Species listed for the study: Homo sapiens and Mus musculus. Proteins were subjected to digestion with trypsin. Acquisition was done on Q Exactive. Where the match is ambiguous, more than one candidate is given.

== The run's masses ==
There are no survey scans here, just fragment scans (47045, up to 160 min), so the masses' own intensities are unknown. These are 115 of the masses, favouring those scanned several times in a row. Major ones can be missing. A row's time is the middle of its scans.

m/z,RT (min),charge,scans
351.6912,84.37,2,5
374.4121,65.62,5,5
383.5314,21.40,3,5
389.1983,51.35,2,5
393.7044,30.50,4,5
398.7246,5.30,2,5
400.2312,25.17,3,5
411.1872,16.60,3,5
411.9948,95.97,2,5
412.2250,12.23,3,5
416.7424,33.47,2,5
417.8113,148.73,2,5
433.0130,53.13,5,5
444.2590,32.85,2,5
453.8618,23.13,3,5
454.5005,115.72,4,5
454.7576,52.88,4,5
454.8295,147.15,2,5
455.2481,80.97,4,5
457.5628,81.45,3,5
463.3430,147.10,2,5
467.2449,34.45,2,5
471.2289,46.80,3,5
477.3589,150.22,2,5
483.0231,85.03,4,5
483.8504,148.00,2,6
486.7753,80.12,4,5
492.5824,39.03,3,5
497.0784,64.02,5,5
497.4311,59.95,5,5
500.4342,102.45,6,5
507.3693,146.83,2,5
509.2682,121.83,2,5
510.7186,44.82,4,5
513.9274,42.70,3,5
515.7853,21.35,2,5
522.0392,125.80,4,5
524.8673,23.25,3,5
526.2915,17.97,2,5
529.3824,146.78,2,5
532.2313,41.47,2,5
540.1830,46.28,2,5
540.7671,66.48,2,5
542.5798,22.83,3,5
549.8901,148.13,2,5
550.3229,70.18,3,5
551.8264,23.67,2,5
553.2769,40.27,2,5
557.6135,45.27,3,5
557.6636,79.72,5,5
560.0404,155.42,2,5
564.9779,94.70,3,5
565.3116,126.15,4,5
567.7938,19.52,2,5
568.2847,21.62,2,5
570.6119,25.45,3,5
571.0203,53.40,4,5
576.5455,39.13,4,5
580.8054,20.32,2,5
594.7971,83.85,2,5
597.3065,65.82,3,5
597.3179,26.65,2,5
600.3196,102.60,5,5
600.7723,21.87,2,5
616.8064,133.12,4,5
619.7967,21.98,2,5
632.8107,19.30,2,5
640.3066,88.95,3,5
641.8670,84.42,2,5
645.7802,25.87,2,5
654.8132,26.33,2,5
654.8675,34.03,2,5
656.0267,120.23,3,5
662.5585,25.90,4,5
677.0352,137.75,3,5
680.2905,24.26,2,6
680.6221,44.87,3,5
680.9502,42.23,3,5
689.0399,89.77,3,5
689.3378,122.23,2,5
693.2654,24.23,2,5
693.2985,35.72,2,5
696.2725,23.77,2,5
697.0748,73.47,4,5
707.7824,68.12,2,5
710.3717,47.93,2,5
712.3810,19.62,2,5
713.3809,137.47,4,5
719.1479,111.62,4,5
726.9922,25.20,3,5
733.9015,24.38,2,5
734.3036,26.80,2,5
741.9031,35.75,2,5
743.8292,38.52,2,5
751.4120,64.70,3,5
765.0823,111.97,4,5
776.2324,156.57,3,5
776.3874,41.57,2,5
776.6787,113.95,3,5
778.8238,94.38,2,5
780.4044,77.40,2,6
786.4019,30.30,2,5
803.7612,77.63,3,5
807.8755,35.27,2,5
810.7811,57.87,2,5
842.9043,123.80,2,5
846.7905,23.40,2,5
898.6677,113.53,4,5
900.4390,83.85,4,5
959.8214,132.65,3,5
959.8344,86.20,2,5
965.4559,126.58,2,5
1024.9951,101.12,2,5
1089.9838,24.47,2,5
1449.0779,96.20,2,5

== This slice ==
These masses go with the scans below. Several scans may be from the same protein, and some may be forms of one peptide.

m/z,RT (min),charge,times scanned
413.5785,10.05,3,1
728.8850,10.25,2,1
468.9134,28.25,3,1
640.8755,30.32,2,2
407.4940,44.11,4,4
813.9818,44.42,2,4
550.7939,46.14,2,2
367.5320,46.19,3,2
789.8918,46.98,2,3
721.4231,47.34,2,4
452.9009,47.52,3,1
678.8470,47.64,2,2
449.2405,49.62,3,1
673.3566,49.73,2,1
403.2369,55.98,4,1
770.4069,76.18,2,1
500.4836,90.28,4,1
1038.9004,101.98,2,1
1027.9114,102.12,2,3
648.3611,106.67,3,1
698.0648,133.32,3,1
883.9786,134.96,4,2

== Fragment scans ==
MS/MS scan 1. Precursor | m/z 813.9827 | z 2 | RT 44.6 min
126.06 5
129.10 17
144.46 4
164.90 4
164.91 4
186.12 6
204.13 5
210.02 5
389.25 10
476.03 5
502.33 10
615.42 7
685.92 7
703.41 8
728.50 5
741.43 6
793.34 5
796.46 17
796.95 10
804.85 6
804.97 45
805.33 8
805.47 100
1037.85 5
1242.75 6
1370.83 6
Peptide: QQKEEQKIILGKGK
Confidence: near certain
Other possibilities: none
Interpreted peaks: 129.10: y1-18 | 186.12: y2-18 | 204.13: y2 | 389.25: y4 | 502.33: y5 | 615.42: y6 | 685.92: y12^2 | 703.41: b12-18^2 | 728.50: y7 | 741.43: y13-17^2 | 804.97: precursor-18^2 | 805.47: precursor-17^2 | 1242.75: y11 | 1370.83: y12

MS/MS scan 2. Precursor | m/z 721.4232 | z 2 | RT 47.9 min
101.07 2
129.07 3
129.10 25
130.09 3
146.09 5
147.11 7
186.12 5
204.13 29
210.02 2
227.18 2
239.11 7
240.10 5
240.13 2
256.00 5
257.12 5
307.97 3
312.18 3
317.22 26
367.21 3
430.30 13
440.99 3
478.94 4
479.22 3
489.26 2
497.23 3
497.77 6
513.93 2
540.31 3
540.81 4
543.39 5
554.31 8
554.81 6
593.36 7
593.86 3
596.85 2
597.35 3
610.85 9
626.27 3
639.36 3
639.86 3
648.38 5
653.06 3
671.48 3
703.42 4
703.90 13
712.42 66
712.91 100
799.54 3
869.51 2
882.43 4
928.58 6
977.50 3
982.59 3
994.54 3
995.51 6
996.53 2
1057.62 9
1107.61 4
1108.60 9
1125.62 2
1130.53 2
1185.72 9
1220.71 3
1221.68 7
Compared with scan 1, this peptide measures about 185.12 Da lighter. Shared peaks include that scan's y2. Shifted by that mass: scan 1's y5 to 317.22 (y3 here), y6 to 430.30 (y4 here), y7 to 543.39 (y5 here), y11 to 1057.62 (y9 here), y12 to 1185.72 (y10 here).
Peptide: QQKEEQKIILGK
Confidence: near certain
Other possibilities: none
Interpreted peaks: 101.07: a1 | 129.10: y1-18 | 130.09: y1-17 | 147.11: y1 | 186.12: y2-18 | 204.13: y2 | 227.18: int II | 239.11: b2-18 | 240.10: b2-17 | 257.12: b2 | 317.22: y3 | 367.21: b3-18 | 430.30: y4 | 497.23: b4-17 | 497.77: b8-18^2 | 543.39: y5 | 554.31: b9-18^2 | 554.81: b9-17^2 | 593.36: y10^2 | 610.85: b10-18^2 | 626.27: b5-17 | 639.36: b11-18^2 | 639.86: b11-18^2+i | 671.48: y6 | 712.42: precursor-18^2 | 712.91: precursor-17^2 | 799.54: y7 | 882.43: b7-17 | 928.58: y8 | 994.54: b8-18 | 995.51: b8-17 | 1057.62: y9 | 1107.61: b9-18 | 1108.60: b9-17 | 1125.62: b9 | 1185.72: y10 | 1220.71: b10-18 | 1221.68: b10-17

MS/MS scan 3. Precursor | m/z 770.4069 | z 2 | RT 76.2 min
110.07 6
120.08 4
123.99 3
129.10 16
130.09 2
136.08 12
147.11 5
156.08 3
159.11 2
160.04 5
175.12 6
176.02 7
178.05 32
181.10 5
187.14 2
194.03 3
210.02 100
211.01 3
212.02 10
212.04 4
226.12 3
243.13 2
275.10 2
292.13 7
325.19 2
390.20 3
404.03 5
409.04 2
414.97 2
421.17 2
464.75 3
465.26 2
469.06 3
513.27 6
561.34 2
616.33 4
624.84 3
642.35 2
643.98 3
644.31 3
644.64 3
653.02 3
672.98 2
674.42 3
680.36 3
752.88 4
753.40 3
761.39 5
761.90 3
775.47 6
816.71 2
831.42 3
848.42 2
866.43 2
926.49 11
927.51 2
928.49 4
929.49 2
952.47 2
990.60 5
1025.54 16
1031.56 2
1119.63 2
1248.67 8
Peptide: YQEESKTLSLVSR
Confidence: near certain
Other possibilities: none
Interpreted peaks: 136.08: immonium Y | 175.12: y1 | 275.10: b2-17 | 292.13: b2 | 421.17: b3 | 561.34: y5 | 616.33: y11-17^2 | 624.84: y11^2 | 674.42: y6 | 680.36: y12-17^2 | 775.47: y7 | 990.60: y9 | 1119.63: y10 | 1248.67: y11

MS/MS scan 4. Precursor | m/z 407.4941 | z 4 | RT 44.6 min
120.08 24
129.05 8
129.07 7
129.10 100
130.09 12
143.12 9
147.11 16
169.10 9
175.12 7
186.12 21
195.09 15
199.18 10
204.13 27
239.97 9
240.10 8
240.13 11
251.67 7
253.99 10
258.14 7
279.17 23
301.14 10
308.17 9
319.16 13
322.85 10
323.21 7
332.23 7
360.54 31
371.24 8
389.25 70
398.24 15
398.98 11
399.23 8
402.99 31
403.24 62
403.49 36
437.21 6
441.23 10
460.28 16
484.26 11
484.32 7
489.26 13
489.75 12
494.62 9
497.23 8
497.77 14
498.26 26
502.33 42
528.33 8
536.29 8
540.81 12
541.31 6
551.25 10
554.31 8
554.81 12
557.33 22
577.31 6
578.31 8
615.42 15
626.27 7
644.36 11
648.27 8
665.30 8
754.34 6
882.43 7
Same neutral mass as scan 1, in a different charge state and at about the same time. The peaks in common include that scan's y2, y4, y5 and y6.
Peptide: QQKEEQKIILGKGK
Confidence: very likely
Other possibilities: none
Interpreted peaks: 129.10: y1-18 | 130.09: y1-17 | 147.11: y1 | 186.12: y2-18 | 204.13: y2 | 240.10: b2-17 | 240.13: int KE-18 | 251.67: y5^2 | 258.14: int KE | 332.23: y3 | 371.24: y4-18 | 389.25: y4 | 402.99: precursor-18^4 | 403.24: precursor-17^4 | 403.49: precursor-17^4+i | 441.23: b7-18^2 | 497.23: b4-17 | 497.77: b8-18^2 | 498.26: b8-17^2 | 502.33: y5 | 554.31: b9-18^2 | 554.81: b9-17^2 | 615.42: y6 | 626.27: b5-17 | 882.43: b7-17

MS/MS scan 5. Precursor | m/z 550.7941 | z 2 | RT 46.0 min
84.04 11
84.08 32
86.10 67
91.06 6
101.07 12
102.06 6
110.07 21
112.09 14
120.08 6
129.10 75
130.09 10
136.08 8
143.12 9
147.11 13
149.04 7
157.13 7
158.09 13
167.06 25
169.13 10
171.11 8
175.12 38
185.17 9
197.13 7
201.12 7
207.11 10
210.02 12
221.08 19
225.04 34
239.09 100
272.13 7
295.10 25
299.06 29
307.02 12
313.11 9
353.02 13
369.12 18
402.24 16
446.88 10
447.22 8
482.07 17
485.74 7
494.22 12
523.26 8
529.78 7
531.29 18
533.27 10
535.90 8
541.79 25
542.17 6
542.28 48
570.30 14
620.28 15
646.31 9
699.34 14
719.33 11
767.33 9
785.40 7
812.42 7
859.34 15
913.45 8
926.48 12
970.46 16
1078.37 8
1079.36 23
Peptide: LGGARDELGGR
Confidence: near certain
Other possibilities: none
Interpreted peaks: 84.04: immonium E-18 | 86.10: immonium L/I | 102.06: immonium E | 112.09: immonium R-17 | 143.12: a2 | 158.09: y1-17 | 171.11: b2 | 175.12: y1 | 272.13: y3-17 | 402.24: y4 | 485.74: y10-17^2 | 531.29: y5 | 541.79: precursor-18^2 | 542.28: precursor-17^2 | 570.30: b6 | 646.31: y6 | 699.34: b7 | 785.40: y7-17 | 812.42: b8 | 913.45: y9-17 | 970.46: y10-17

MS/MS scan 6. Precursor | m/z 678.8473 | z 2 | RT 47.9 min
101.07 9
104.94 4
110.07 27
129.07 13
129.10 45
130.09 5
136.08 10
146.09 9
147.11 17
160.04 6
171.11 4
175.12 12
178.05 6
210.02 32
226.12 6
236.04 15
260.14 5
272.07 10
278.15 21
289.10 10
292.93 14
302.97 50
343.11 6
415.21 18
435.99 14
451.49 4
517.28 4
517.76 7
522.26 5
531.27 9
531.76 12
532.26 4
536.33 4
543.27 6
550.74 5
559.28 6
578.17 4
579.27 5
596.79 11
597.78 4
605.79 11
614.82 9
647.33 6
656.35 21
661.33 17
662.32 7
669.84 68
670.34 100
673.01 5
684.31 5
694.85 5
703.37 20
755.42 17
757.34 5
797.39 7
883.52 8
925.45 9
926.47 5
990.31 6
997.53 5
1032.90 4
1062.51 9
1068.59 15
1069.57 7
Peptide: QC(+57.02)ANKVLQHMK
Confidence: near certain
Other possibilities: none
Interpreted peaks: 101.07: a1 | 110.07: immonium H | 129.10: y1-18 | 130.09: y1-17 | 147.11: y1 | 260.14: y2-18 | 272.07: b2-17 | 278.15: y2 | 289.10: b2 | 343.11: b3-17 | 415.21: y3 | 531.27: b9-18^2 | 531.76: b9-17^2 | 543.27: y4 | 596.79: b10-18^2 | 605.79: b10^2 | 614.82: y10^2 | 656.35: y5 | 669.84: precursor-18^2 | 670.34: precursor-17^2 | 684.31: b6-17 | 755.42: y6 | 797.39: b7-17 | 883.52: y7 | 925.45: b8-17 | 1062.51: b9-17 | 1068.59: y9

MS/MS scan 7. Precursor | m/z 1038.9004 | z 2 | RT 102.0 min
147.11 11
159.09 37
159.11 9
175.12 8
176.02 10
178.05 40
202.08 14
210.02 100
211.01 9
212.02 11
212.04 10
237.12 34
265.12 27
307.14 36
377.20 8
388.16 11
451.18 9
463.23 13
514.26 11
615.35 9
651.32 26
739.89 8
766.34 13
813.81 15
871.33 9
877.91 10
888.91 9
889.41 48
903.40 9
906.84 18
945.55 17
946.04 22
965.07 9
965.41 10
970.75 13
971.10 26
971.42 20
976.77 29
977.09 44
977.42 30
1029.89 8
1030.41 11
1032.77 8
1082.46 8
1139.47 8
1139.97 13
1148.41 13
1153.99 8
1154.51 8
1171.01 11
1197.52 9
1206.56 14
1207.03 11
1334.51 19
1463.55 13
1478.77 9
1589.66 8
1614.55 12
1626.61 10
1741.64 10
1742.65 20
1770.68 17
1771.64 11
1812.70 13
Peptide: TYADYESVNEC(+57.02)MEGVC(+57.02)K plus a sodium ion in place of a proton (+21.982 Da), site not determined
Confidence: very likely
Other possibilities: none
Interpreted peaks: 147.11: y1 | 237.12: a2 | 265.12: b2 | 307.14: y2 | 451.18: b4 | 463.23: y4 | 813.81: y13^2 | 871.33: y14^2 | 906.84: y15^2 | 1029.89: precursor-18^2 | 1148.41: y9 | 1334.51: y11 | 1463.55: y12 | 1614.55: b13 | 1626.61: y13 | 1741.64: y14 | 1742.65: y14+i

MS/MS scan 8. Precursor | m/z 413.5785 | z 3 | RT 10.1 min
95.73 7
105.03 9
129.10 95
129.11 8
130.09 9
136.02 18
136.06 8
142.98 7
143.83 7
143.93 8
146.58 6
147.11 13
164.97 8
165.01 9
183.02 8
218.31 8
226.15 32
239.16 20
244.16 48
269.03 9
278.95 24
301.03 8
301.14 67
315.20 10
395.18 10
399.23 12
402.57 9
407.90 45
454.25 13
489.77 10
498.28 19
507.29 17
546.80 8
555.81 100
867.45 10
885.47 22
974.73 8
Peptide: KPKKEANQAPK
Confidence: near certain
Other possibilities: none
Interpreted peaks: 129.10: y1-18 | 130.09: y1-17 | 147.11: y1 | 226.15: b2 | 244.16: y2 | 315.20: y3 | 407.90: precursor-17^3 | 454.25: b8-17^2 | 489.77: b9-17^2 | 498.28: b9^2 | 507.29: y9^2 | 546.80: b10^2 | 555.81: y10^2 | 885.47: y8

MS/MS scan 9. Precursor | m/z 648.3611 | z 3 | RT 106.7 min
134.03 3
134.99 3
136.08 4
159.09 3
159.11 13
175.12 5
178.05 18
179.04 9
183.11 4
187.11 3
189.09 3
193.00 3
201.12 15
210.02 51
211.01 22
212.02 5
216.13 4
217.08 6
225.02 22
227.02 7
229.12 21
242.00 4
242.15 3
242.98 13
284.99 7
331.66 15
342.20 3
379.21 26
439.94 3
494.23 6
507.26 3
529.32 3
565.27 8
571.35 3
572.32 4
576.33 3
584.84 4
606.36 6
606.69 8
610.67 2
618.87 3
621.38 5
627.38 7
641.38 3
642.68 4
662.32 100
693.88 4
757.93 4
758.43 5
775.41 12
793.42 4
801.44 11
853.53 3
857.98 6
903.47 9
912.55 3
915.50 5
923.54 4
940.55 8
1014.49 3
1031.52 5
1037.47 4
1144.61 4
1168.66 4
Peptide: LDLSKNKLQQLPADFGR
Confidence: near certain
Other possibilities: none
Interpreted peaks: 175.12: y1 | 201.12: a2 | 216.13: int SK | 229.12: b2 | 242.15: int LQ | 331.66: y6^2 | 342.20: b3 | 379.21: y3 | 494.23: y4 | 507.26: y9-18^2 | 565.27: y5 | 572.32: y15^3 | 576.33: b10-17^2 | 584.84: b10^2 | 610.67: y16^3 | 641.38: b11^2 | 642.68: precursor-17^3 | 662.32: y6 | 693.88: y12^2 | 775.41: y7 | 801.44: y14^2 | 857.98: y15^2 | 903.47: y8 | 912.55: b8 | 915.50: y16^2 | 1031.52: y9 | 1144.61: y10 | 1168.66: b10

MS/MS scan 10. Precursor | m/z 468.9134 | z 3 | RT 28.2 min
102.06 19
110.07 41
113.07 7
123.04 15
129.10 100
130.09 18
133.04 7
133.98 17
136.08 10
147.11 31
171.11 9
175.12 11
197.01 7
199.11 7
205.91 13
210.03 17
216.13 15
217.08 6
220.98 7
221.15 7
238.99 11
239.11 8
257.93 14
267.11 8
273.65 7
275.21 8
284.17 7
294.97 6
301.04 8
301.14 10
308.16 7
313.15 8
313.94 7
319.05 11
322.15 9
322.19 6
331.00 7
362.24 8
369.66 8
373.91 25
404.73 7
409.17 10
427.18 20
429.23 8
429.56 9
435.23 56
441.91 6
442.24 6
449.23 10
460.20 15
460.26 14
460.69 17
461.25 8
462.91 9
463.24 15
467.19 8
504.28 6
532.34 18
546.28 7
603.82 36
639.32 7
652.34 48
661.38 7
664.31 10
Peptide: TPC(+57.02)RGATEGLSKK
Confidence: near certain
Other possibilities: none
Interpreted peaks: 102.06: immonium E | 129.10: y1-18 | 130.09: y1-17 | 133.04: immonium C(cam) | 147.11: y1 | 171.11: a2 | 199.11: b2 | 275.21: y2 | 313.15: b6-18^2 | 322.15: b6^2 | 322.19: y6-18^2 | 362.24: y3 | 435.23: y12^3 | 462.91: precursor-18^3 | 463.24: precursor-17^3 | 532.34: y5 | 603.82: y11^2 | 652.34: y12^2 | 661.38: y6

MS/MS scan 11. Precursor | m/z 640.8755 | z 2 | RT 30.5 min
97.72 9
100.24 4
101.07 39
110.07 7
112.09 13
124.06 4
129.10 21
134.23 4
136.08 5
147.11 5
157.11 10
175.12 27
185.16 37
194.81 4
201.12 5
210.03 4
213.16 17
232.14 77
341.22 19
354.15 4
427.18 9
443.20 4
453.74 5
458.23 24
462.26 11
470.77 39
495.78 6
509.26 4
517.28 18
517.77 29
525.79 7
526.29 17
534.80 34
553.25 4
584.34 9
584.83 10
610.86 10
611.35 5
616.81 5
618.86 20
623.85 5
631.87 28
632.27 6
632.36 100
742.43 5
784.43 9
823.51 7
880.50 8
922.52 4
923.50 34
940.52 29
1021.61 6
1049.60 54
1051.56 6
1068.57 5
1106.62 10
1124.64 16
Peptide: LVQPTKRPEGR
Confidence: near certain
Other possibilities: none
Interpreted peaks: 101.07: immonium Q | 112.09: immonium R-17 | 157.11: y1-18 | 175.12: y1 | 185.16: a2 | 213.16: b2 | 232.14: y2 | 341.22: b3 | 458.23: y4 | 462.26: y8-17^2 | 470.77: y8^2 | 525.79: y9-18^2 | 526.29: y9-17^2 | 534.80: y9^2 | 584.34: y10^2 | 584.83: y10^2+i | 631.87: precursor-18^2 | 632.36: precursor-17^2 | 742.43: y6 | 823.51: b7 | 922.52: y8-18 | 923.50: y8-17 | 940.52: y8 | 1021.61: a9 | 1049.60: b9 | 1051.56: y9-17 | 1106.62: b10

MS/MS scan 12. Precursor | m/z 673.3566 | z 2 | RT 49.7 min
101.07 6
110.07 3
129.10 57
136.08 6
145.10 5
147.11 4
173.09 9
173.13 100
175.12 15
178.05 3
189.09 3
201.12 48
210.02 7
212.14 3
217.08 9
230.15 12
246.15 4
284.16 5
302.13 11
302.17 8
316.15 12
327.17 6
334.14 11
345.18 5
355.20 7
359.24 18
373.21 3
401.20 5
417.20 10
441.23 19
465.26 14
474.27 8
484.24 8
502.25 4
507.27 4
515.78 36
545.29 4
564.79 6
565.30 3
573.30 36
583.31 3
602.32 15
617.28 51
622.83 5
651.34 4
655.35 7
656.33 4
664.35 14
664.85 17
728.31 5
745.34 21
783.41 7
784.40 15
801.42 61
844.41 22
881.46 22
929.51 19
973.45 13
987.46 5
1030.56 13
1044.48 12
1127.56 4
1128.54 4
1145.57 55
Peptide: TVDTKQAQDLAR
Confidence: near certain
Other possibilities: none
Interpreted peaks: 101.07: immonium Q | 173.13: a2 | 175.12: y1 | 189.09: int DT-28 | 201.12: b2 | 212.14: int TK-18 | 217.08: int DT | 230.15: int TK | 246.15: y2 | 316.15: b3 | 327.17: int DTK-18 | 345.18: int DTK | 359.24: y3 | 417.20: b4 | 465.26: y8^2 | 474.27: y4 | 507.27: y9-17^2 | 515.78: y9^2 | 545.29: b5 | 564.79: y10-17^2 | 573.30: y10^2 | 602.32: y5 | 622.83: y11^2 | 655.35: b6-18 | 664.35: precursor-18^2 | 664.85: precursor-17^2 | 783.41: y7-18 | 784.40: y7-17 | 801.42: y7 | 929.51: y8 | 987.46: b9 | 1030.56: y9

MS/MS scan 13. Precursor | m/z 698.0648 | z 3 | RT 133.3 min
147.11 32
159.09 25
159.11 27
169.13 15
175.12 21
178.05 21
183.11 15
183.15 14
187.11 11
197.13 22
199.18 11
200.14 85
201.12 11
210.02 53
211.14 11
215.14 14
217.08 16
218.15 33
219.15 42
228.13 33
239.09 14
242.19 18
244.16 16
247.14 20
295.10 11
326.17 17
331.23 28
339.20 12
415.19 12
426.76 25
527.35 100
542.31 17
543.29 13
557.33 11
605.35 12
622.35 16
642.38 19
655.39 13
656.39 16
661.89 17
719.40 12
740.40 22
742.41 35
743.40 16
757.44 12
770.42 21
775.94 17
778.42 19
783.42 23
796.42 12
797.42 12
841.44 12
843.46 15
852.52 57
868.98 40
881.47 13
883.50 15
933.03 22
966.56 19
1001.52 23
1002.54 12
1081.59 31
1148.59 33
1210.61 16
Peptide: NLKWLDLKDNPLDPVLAK
Confidence: near certain
Other possibilities: none
Interpreted peaks: 147.11: y1 | 159.09: immonium W | 169.13: int PV-28 | 183.15: int PL-28 | 197.13: int PV | 200.14: a2 | 201.12: y2-17 | 211.14: int PL | 218.15: y2 | 228.13: b2 | 242.19: int LK | 326.17: int PLD | 331.23: y3 | 339.20: b3-17 | 415.19: int WLD | 426.76: y8^2 | 527.35: y5 | 542.31: b4 | 543.29: int KWLD | 605.35: y11^2 | 622.35: y16^3 | 642.38: y6 | 655.39: b5 | 661.89: y12^2 | 719.40: y13^2 | 770.42: b6 | 775.94: y14^2 | 783.42: b13^2 | 852.52: y8 | 868.98: y15^2 | 881.47: b15^2 | 883.50: b7 | 933.03: y16^2 | 966.56: y9 | 1081.59: y10

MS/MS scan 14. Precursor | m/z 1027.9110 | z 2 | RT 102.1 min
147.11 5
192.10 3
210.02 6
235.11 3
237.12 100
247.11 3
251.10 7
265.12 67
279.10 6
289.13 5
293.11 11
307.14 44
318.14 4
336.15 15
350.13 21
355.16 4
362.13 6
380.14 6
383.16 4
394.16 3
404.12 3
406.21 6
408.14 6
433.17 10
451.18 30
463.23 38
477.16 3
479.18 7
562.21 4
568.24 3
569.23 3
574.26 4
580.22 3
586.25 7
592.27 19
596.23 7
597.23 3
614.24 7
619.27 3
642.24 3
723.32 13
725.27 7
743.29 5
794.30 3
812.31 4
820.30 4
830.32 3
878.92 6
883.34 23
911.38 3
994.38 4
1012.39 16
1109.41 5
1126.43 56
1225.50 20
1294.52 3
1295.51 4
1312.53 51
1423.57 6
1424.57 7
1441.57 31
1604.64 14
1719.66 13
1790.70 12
Compared with scan 7, the neutral mass is about 21.98 Da lighter. Recurring here: scan 7's b2, b4, y1, y2 and y4. Shifted by that mass: scan 7's y9 to 1126.43, y11 to 1312.53, y12 to 1441.57, y13 to 1604.64, y14 to 1719.66.
Peptide: TYADYESVNEC(+57.02)MEGVC(+57.02)K
Confidence: near certain
Other possibilities: none
Interpreted peaks: 147.11: y1 | 235.11: int YA | 237.12: a2 | 247.11: b2-18 | 251.10: int DY-28 | 265.12: b2 | 279.10: int DY | 289.13: y2-18 | 293.11: int YE | 307.14: y2 | 318.14: b3-18 | 336.15: b3 | 350.13: int YAD | 362.13: int YES-18 | 380.14: int YES | 404.12: int NEC(+57.02) | 406.21: y3 | 408.14: int DYE | 433.17: b4-18 | 451.18: b4 | 463.23: y4 | 479.18: int ADYE | 574.26: y5-18 | 586.25: a5 | 592.27: y5 | 596.23: b5-18 | 614.24: b5 | 723.32: y6 | 725.27: b6-18 | 743.29: b6 | 812.31: b7-18 | 830.32: b7 | 883.34: y7 | 911.38: b8-18 | 994.38: y8-18 | 1012.39: y8 | 1109.41: y9-17 | 1126.43: y9 | 1225.50: y10 | 1294.52: y11-18 | 1295.51: y11-17 | 1312.53: y11 | 1423.57: y12-18 | 1424.57: y12-18+i | 1441.57: y12 | 1604.64: y13 | 1719.66: y14 | 1790.70: y15

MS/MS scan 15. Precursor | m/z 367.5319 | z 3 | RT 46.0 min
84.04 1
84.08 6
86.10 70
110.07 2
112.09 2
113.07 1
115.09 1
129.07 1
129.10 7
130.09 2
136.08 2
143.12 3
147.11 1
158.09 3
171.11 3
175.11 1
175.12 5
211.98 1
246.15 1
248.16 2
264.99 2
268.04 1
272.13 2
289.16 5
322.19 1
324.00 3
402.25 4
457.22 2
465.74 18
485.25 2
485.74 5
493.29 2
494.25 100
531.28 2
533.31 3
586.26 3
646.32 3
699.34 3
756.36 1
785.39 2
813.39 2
The same neutral mass as scan 5, in a different charge state and at about the same time. Shared peaks include scan 5's b2, b7, y1, y4 and y6.
Peptide: LGGARDELGGR
Confidence: near certain
Other possibilities: none
Interpreted peaks: 84.04: immonium E-18 | 86.10: immonium L/I | 112.09: immonium R-17 | 129.07: int GA | 143.12: a2 | 158.09: y1-17 | 171.11: b2 | 175.12: y1 | 272.13: y3-17 | 289.16: y3 | 402.25: y4 | 465.74: y9^2 | 485.25: y10-18^2 | 485.74: y10-17^2 | 494.25: y10^2 | 646.32: y6 | 699.34: b7 | 785.39: y7-17

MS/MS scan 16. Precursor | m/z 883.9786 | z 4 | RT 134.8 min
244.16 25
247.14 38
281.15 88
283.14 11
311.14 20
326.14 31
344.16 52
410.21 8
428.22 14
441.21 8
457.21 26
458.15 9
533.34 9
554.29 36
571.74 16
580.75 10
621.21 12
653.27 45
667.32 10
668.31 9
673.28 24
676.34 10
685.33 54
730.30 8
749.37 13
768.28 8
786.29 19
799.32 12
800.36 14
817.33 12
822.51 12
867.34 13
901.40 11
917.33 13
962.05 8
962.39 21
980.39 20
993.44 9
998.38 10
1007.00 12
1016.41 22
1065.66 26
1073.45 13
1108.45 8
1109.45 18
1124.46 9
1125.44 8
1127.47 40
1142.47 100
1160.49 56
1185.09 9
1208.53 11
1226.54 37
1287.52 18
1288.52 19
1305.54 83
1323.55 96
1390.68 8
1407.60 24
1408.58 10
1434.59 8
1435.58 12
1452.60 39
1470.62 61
Peptide: GGNLRDKLDGNELDLSLSDLNEVPVKELAALPK
Confidence: toss-up
Other possibilities: none
Interpreted peaks: 244.16: y2 | 533.34: y10^2 | 749.37: b14^2 | 962.05: y18^2 | 1007.00: b19^2 | 1065.66: y10 | 1185.09: b22^2

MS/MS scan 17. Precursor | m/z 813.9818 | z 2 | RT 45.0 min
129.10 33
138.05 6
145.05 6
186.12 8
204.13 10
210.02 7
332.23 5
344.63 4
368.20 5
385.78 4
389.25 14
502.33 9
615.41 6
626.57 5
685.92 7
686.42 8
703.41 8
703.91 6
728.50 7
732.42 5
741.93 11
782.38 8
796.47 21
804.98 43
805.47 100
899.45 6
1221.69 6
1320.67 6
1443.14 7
The same neutral mass as scan 4, in a different charge state and at about the same time. Shared peaks include that scan's y2, y3, y4, y5 and y6.
Peptide: QQKEEQKIILGKGK
Confidence: near certain
Other possibilities: none
Interpreted peaks: 129.10: y1-18 | 186.12: y2-18 | 204.13: y2 | 332.23: y3 | 368.20: b3-17 | 389.25: y4 | 502.33: y5 | 615.41: y6 | 685.92: y12^2 | 686.42: y12^2+i | 703.41: b12-18^2 | 703.91: b12-17^2 | 728.50: y7 | 804.98: precursor-18^2 | 805.47: precursor-17^2 | 899.45: b7 | 1221.69: b10-17

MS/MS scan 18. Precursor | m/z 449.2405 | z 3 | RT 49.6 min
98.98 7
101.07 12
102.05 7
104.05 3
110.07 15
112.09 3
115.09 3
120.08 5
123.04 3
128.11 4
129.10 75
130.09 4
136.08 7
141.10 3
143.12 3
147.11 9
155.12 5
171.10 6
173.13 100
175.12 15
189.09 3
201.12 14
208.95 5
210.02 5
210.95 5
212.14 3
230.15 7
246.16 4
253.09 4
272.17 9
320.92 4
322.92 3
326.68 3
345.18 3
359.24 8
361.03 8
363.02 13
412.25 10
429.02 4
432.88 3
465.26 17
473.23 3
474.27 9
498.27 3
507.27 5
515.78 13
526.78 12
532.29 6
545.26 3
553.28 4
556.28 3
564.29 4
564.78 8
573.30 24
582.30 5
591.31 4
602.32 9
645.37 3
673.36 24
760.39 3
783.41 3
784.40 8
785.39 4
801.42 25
Same neutral mass as scan 12, in a different charge state and at about the same time. Shared peaks include scan 12's y2, y3, y4, y5, y7, y8^2, y9^2 and y10^2.
Peptide: TVDTKQAQDLAR
Confidence: near certain
Other possibilities: none
Interpreted peaks: 101.07: immonium Q | 112.09: immonium R-17 | 173.13: a2 | 175.12: y1 | 201.12: b2 | 212.14: int TK-18 | 230.15: int TK | 246.16: y2 | 345.18: int DTK | 359.24: y3 | 465.26: y8^2 | 473.23: int DTKQ | 474.27: y4 | 507.27: y9-17^2 | 515.78: y9^2 | 564.29: y10-18^2 | 564.78: y10-17^2 | 573.30: y10^2 | 602.32: y5 | 783.41: y7-18 | 784.40: y7-17 | 801.42: y7

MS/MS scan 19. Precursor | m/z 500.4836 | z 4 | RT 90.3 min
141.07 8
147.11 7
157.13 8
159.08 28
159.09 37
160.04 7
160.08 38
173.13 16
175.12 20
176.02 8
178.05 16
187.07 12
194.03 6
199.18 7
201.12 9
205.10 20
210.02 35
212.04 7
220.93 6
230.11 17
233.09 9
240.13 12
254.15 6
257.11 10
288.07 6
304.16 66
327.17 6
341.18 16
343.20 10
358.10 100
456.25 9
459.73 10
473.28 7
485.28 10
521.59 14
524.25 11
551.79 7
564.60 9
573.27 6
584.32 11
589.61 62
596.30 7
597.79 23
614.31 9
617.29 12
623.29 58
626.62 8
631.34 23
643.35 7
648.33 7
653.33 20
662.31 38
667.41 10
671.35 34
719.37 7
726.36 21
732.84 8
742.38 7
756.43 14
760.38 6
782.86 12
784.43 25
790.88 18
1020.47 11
Peptide: MTGEEKEFETIERDER
Confidence: near certain
Other possibilities: none
Interpreted peaks: 175.12: y1 | 205.10: a2 | 233.09: b2 | 304.16: y2 | 459.73: y7^2 | 524.25: y8^2 | 589.61: y14^3 | 597.79: y9^2 | 623.29: y15^3 | 662.31: y10^2 | 726.36: y11^2

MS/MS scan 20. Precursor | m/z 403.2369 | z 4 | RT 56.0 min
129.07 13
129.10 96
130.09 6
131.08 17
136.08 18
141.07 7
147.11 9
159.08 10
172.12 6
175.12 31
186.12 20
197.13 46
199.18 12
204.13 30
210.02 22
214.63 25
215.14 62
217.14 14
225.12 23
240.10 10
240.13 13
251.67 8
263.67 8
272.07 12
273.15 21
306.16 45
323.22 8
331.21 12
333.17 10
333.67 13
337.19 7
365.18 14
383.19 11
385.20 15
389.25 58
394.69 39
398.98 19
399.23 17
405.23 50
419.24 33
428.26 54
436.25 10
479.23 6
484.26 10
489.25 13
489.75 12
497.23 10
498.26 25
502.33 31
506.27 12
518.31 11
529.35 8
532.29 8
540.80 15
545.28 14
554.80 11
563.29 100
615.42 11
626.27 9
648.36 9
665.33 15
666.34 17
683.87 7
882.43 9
Compared with scan 4, this peptide measures about 17.03 Da lighter. Shared peaks include scan 4's y1, y2, y4, y5, y5^2 and y6.
Peptide: (-17.03)-QQKEEQKIILGKGK
Confidence: near certain
Other possibilities: none
Interpreted peaks: 129.10: y1-18 | 130.09: y1-17 | 147.11: y1 | 186.12: y2-18 | 204.13: y2 | 240.10: b2 | 251.67: y5^2 | 389.25: y4 | 398.98: precursor-17^4 | 399.23: precursor-17^4+i | 479.23: b4-18 | 489.25: b8-18^2 | 489.75: b8-17^2 | 497.23: b4 | 498.26: b8^2 | 502.33: y5 | 554.80: b9^2 | 615.42: y6 | 626.27: b5 | 882.43: b7

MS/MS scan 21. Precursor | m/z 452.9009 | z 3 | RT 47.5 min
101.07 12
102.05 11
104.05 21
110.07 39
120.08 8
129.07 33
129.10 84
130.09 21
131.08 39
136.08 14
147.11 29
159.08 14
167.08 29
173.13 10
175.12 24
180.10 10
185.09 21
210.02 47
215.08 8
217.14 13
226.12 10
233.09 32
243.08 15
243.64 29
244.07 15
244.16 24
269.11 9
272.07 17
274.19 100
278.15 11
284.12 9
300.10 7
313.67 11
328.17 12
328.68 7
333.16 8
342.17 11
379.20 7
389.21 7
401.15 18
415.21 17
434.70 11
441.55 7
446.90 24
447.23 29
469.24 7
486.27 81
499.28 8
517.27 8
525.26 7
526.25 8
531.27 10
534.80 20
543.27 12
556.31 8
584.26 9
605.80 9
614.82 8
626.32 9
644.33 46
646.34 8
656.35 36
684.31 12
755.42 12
The same neutral mass as scan 6, at another charge and at about the same time. Recurring here: scan 6's b10^2, y1, y2, y3, y4, y5, y6 and y10^2.
Peptide: QC(+57.02)ANKVLQHMK
Confidence: near certain
Other possibilities: none
Interpreted peaks: 101.07: a1 | 104.05: immonium M | 110.07: immonium H | 129.10: y1-18 | 130.09: y1-17 | 147.11: y1 | 272.07: b2-17 | 278.15: y2 | 342.17: b6-18^2 | 379.20: int LQH | 415.21: y3 | 446.90: precursor-18^3 | 447.23: precursor-17^3 | 499.28: y8^2 | 525.26: y4-18 | 526.25: y4-17 | 531.27: b9-18^2 | 534.80: y9^2 | 543.27: y4 | 584.26: b5-18 | 605.80: b10^2 | 614.82: y10^2 | 656.35: y5 | 684.31: b6-17 | 755.42: y6

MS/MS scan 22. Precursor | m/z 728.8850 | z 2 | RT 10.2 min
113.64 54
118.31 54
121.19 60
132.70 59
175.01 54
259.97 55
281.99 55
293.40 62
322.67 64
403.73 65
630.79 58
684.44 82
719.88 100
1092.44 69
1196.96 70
Peptide: EAADKEEPPSKKK
Confidence: toss-up
Other possibilities: none
Interpreted peaks: 684.44: y6 | 719.88: precursor-18^2

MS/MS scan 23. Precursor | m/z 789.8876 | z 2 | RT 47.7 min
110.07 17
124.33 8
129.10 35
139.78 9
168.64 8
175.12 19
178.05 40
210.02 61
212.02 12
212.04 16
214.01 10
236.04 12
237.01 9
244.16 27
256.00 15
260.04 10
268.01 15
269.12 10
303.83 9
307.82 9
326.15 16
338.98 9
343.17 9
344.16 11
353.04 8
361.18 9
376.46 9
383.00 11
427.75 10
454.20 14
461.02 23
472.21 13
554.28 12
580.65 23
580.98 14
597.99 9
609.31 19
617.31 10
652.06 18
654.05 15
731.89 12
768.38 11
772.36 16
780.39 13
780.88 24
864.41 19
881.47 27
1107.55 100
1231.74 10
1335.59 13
Peptide: GAGSAQPEPQHFQPK
Confidence: likely
Other possibilities: none
Interpreted peaks: 110.07: immonium H | 129.10: y1-18 | 244.16: y2 | 326.15: b5-18 | 344.16: b5 | 454.20: b6-18 | 472.21: b6 | 554.28: y9^2 | 609.31: y10-18^2 | 780.88: precursor-18^2 | 881.47: y7 | 1107.55: y9 | 1335.59: b13

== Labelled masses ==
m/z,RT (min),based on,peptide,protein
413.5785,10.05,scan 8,KPKKEANQAPK,LRRC59
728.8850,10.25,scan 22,EAADKEEPPSKKK (uncertain),"CPSF1, if the peptide is right"
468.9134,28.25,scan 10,TPC(+57.02)RGATEGLSKK,CPSF1
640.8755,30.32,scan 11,LVQPTKRPEGR,ERH
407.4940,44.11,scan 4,QQKEEQKIILGKGK,ARGLU1
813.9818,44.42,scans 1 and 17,QQKEEQKIILGKGK,ARGLU1
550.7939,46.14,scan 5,LGGARDELGGR,CPSF1
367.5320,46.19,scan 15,LGGARDELGGR,CPSF1
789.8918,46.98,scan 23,GAGSAQPEPQHFQPK (uncertain),"KIF1C, if the peptide is right"
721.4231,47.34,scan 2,QQKEEQKIILGK,ARGLU1
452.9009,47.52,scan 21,QC(+57.02)ANKVLQHMK,LRRC59
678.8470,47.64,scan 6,QC(+57.02)ANKVLQHMK,LRRC59
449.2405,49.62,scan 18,TVDTKQAQDLAR,KRAS (or a close relative)
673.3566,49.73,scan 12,TVDTKQAQDLAR,KRAS (or a close relative)
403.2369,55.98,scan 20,(-17.03)-QQKEEQKIILGKGK,ARGLU1
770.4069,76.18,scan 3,YQEESKTLSLVSR,CPSF1
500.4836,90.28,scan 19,MTGEEKEFETIERDER,CPSF1
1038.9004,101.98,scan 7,TYADYESVNEC(+57.02)MEGVC(+57.02)K with a sodium ion in place of a proton (+21.982 Da) (unlocalised),ERH
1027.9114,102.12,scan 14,TYADYESVNEC(+57.02)MEGVC(+57.02)K,ERH
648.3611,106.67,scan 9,LDLSKNKLQQLPADFGR,LRRC59
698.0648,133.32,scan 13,NLKWLDLKDNPLDPVLAK,LRRC59
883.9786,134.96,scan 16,GGNLRDKLDGNELDLSLSDLNEVPVKELAALPK (uncertain),"LRRC59, if the peptide is right"

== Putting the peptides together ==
- Scans 1, 2, 4, 17 and 20: 2 peptides of Arginine and glutamate-rich protein 1 (ARGLU1, Q9NWB6). These scans cover residues 247-260 of its 273 residues.
- Scans 3, 5, 10, 15 and 19: 4 peptides of Cleavage and polyadenylation specificity factor subunit 1 (CPSF1, Q10570). These scans cover residues 714-724, 1050-1065, 1236-1248 and 1314-1326 of its 1443 residues. Scan 22 may belong here too.
- Scans 6, 8, 9, 13 and 21: 4 peptides of Leucine-rich repeat-containing protein 59 (LRRC59, Q96AG4). These scans cover residues 67-83, 109-126, 139-149 and 216-226 of its 307 residues. Scan 16 may belong here too.
- Scans 7, 11 and 14: 2 peptides of Enhancer of rudimentary homolog (ERH, P84090). These scans cover residues 7-34 of its 104 residues.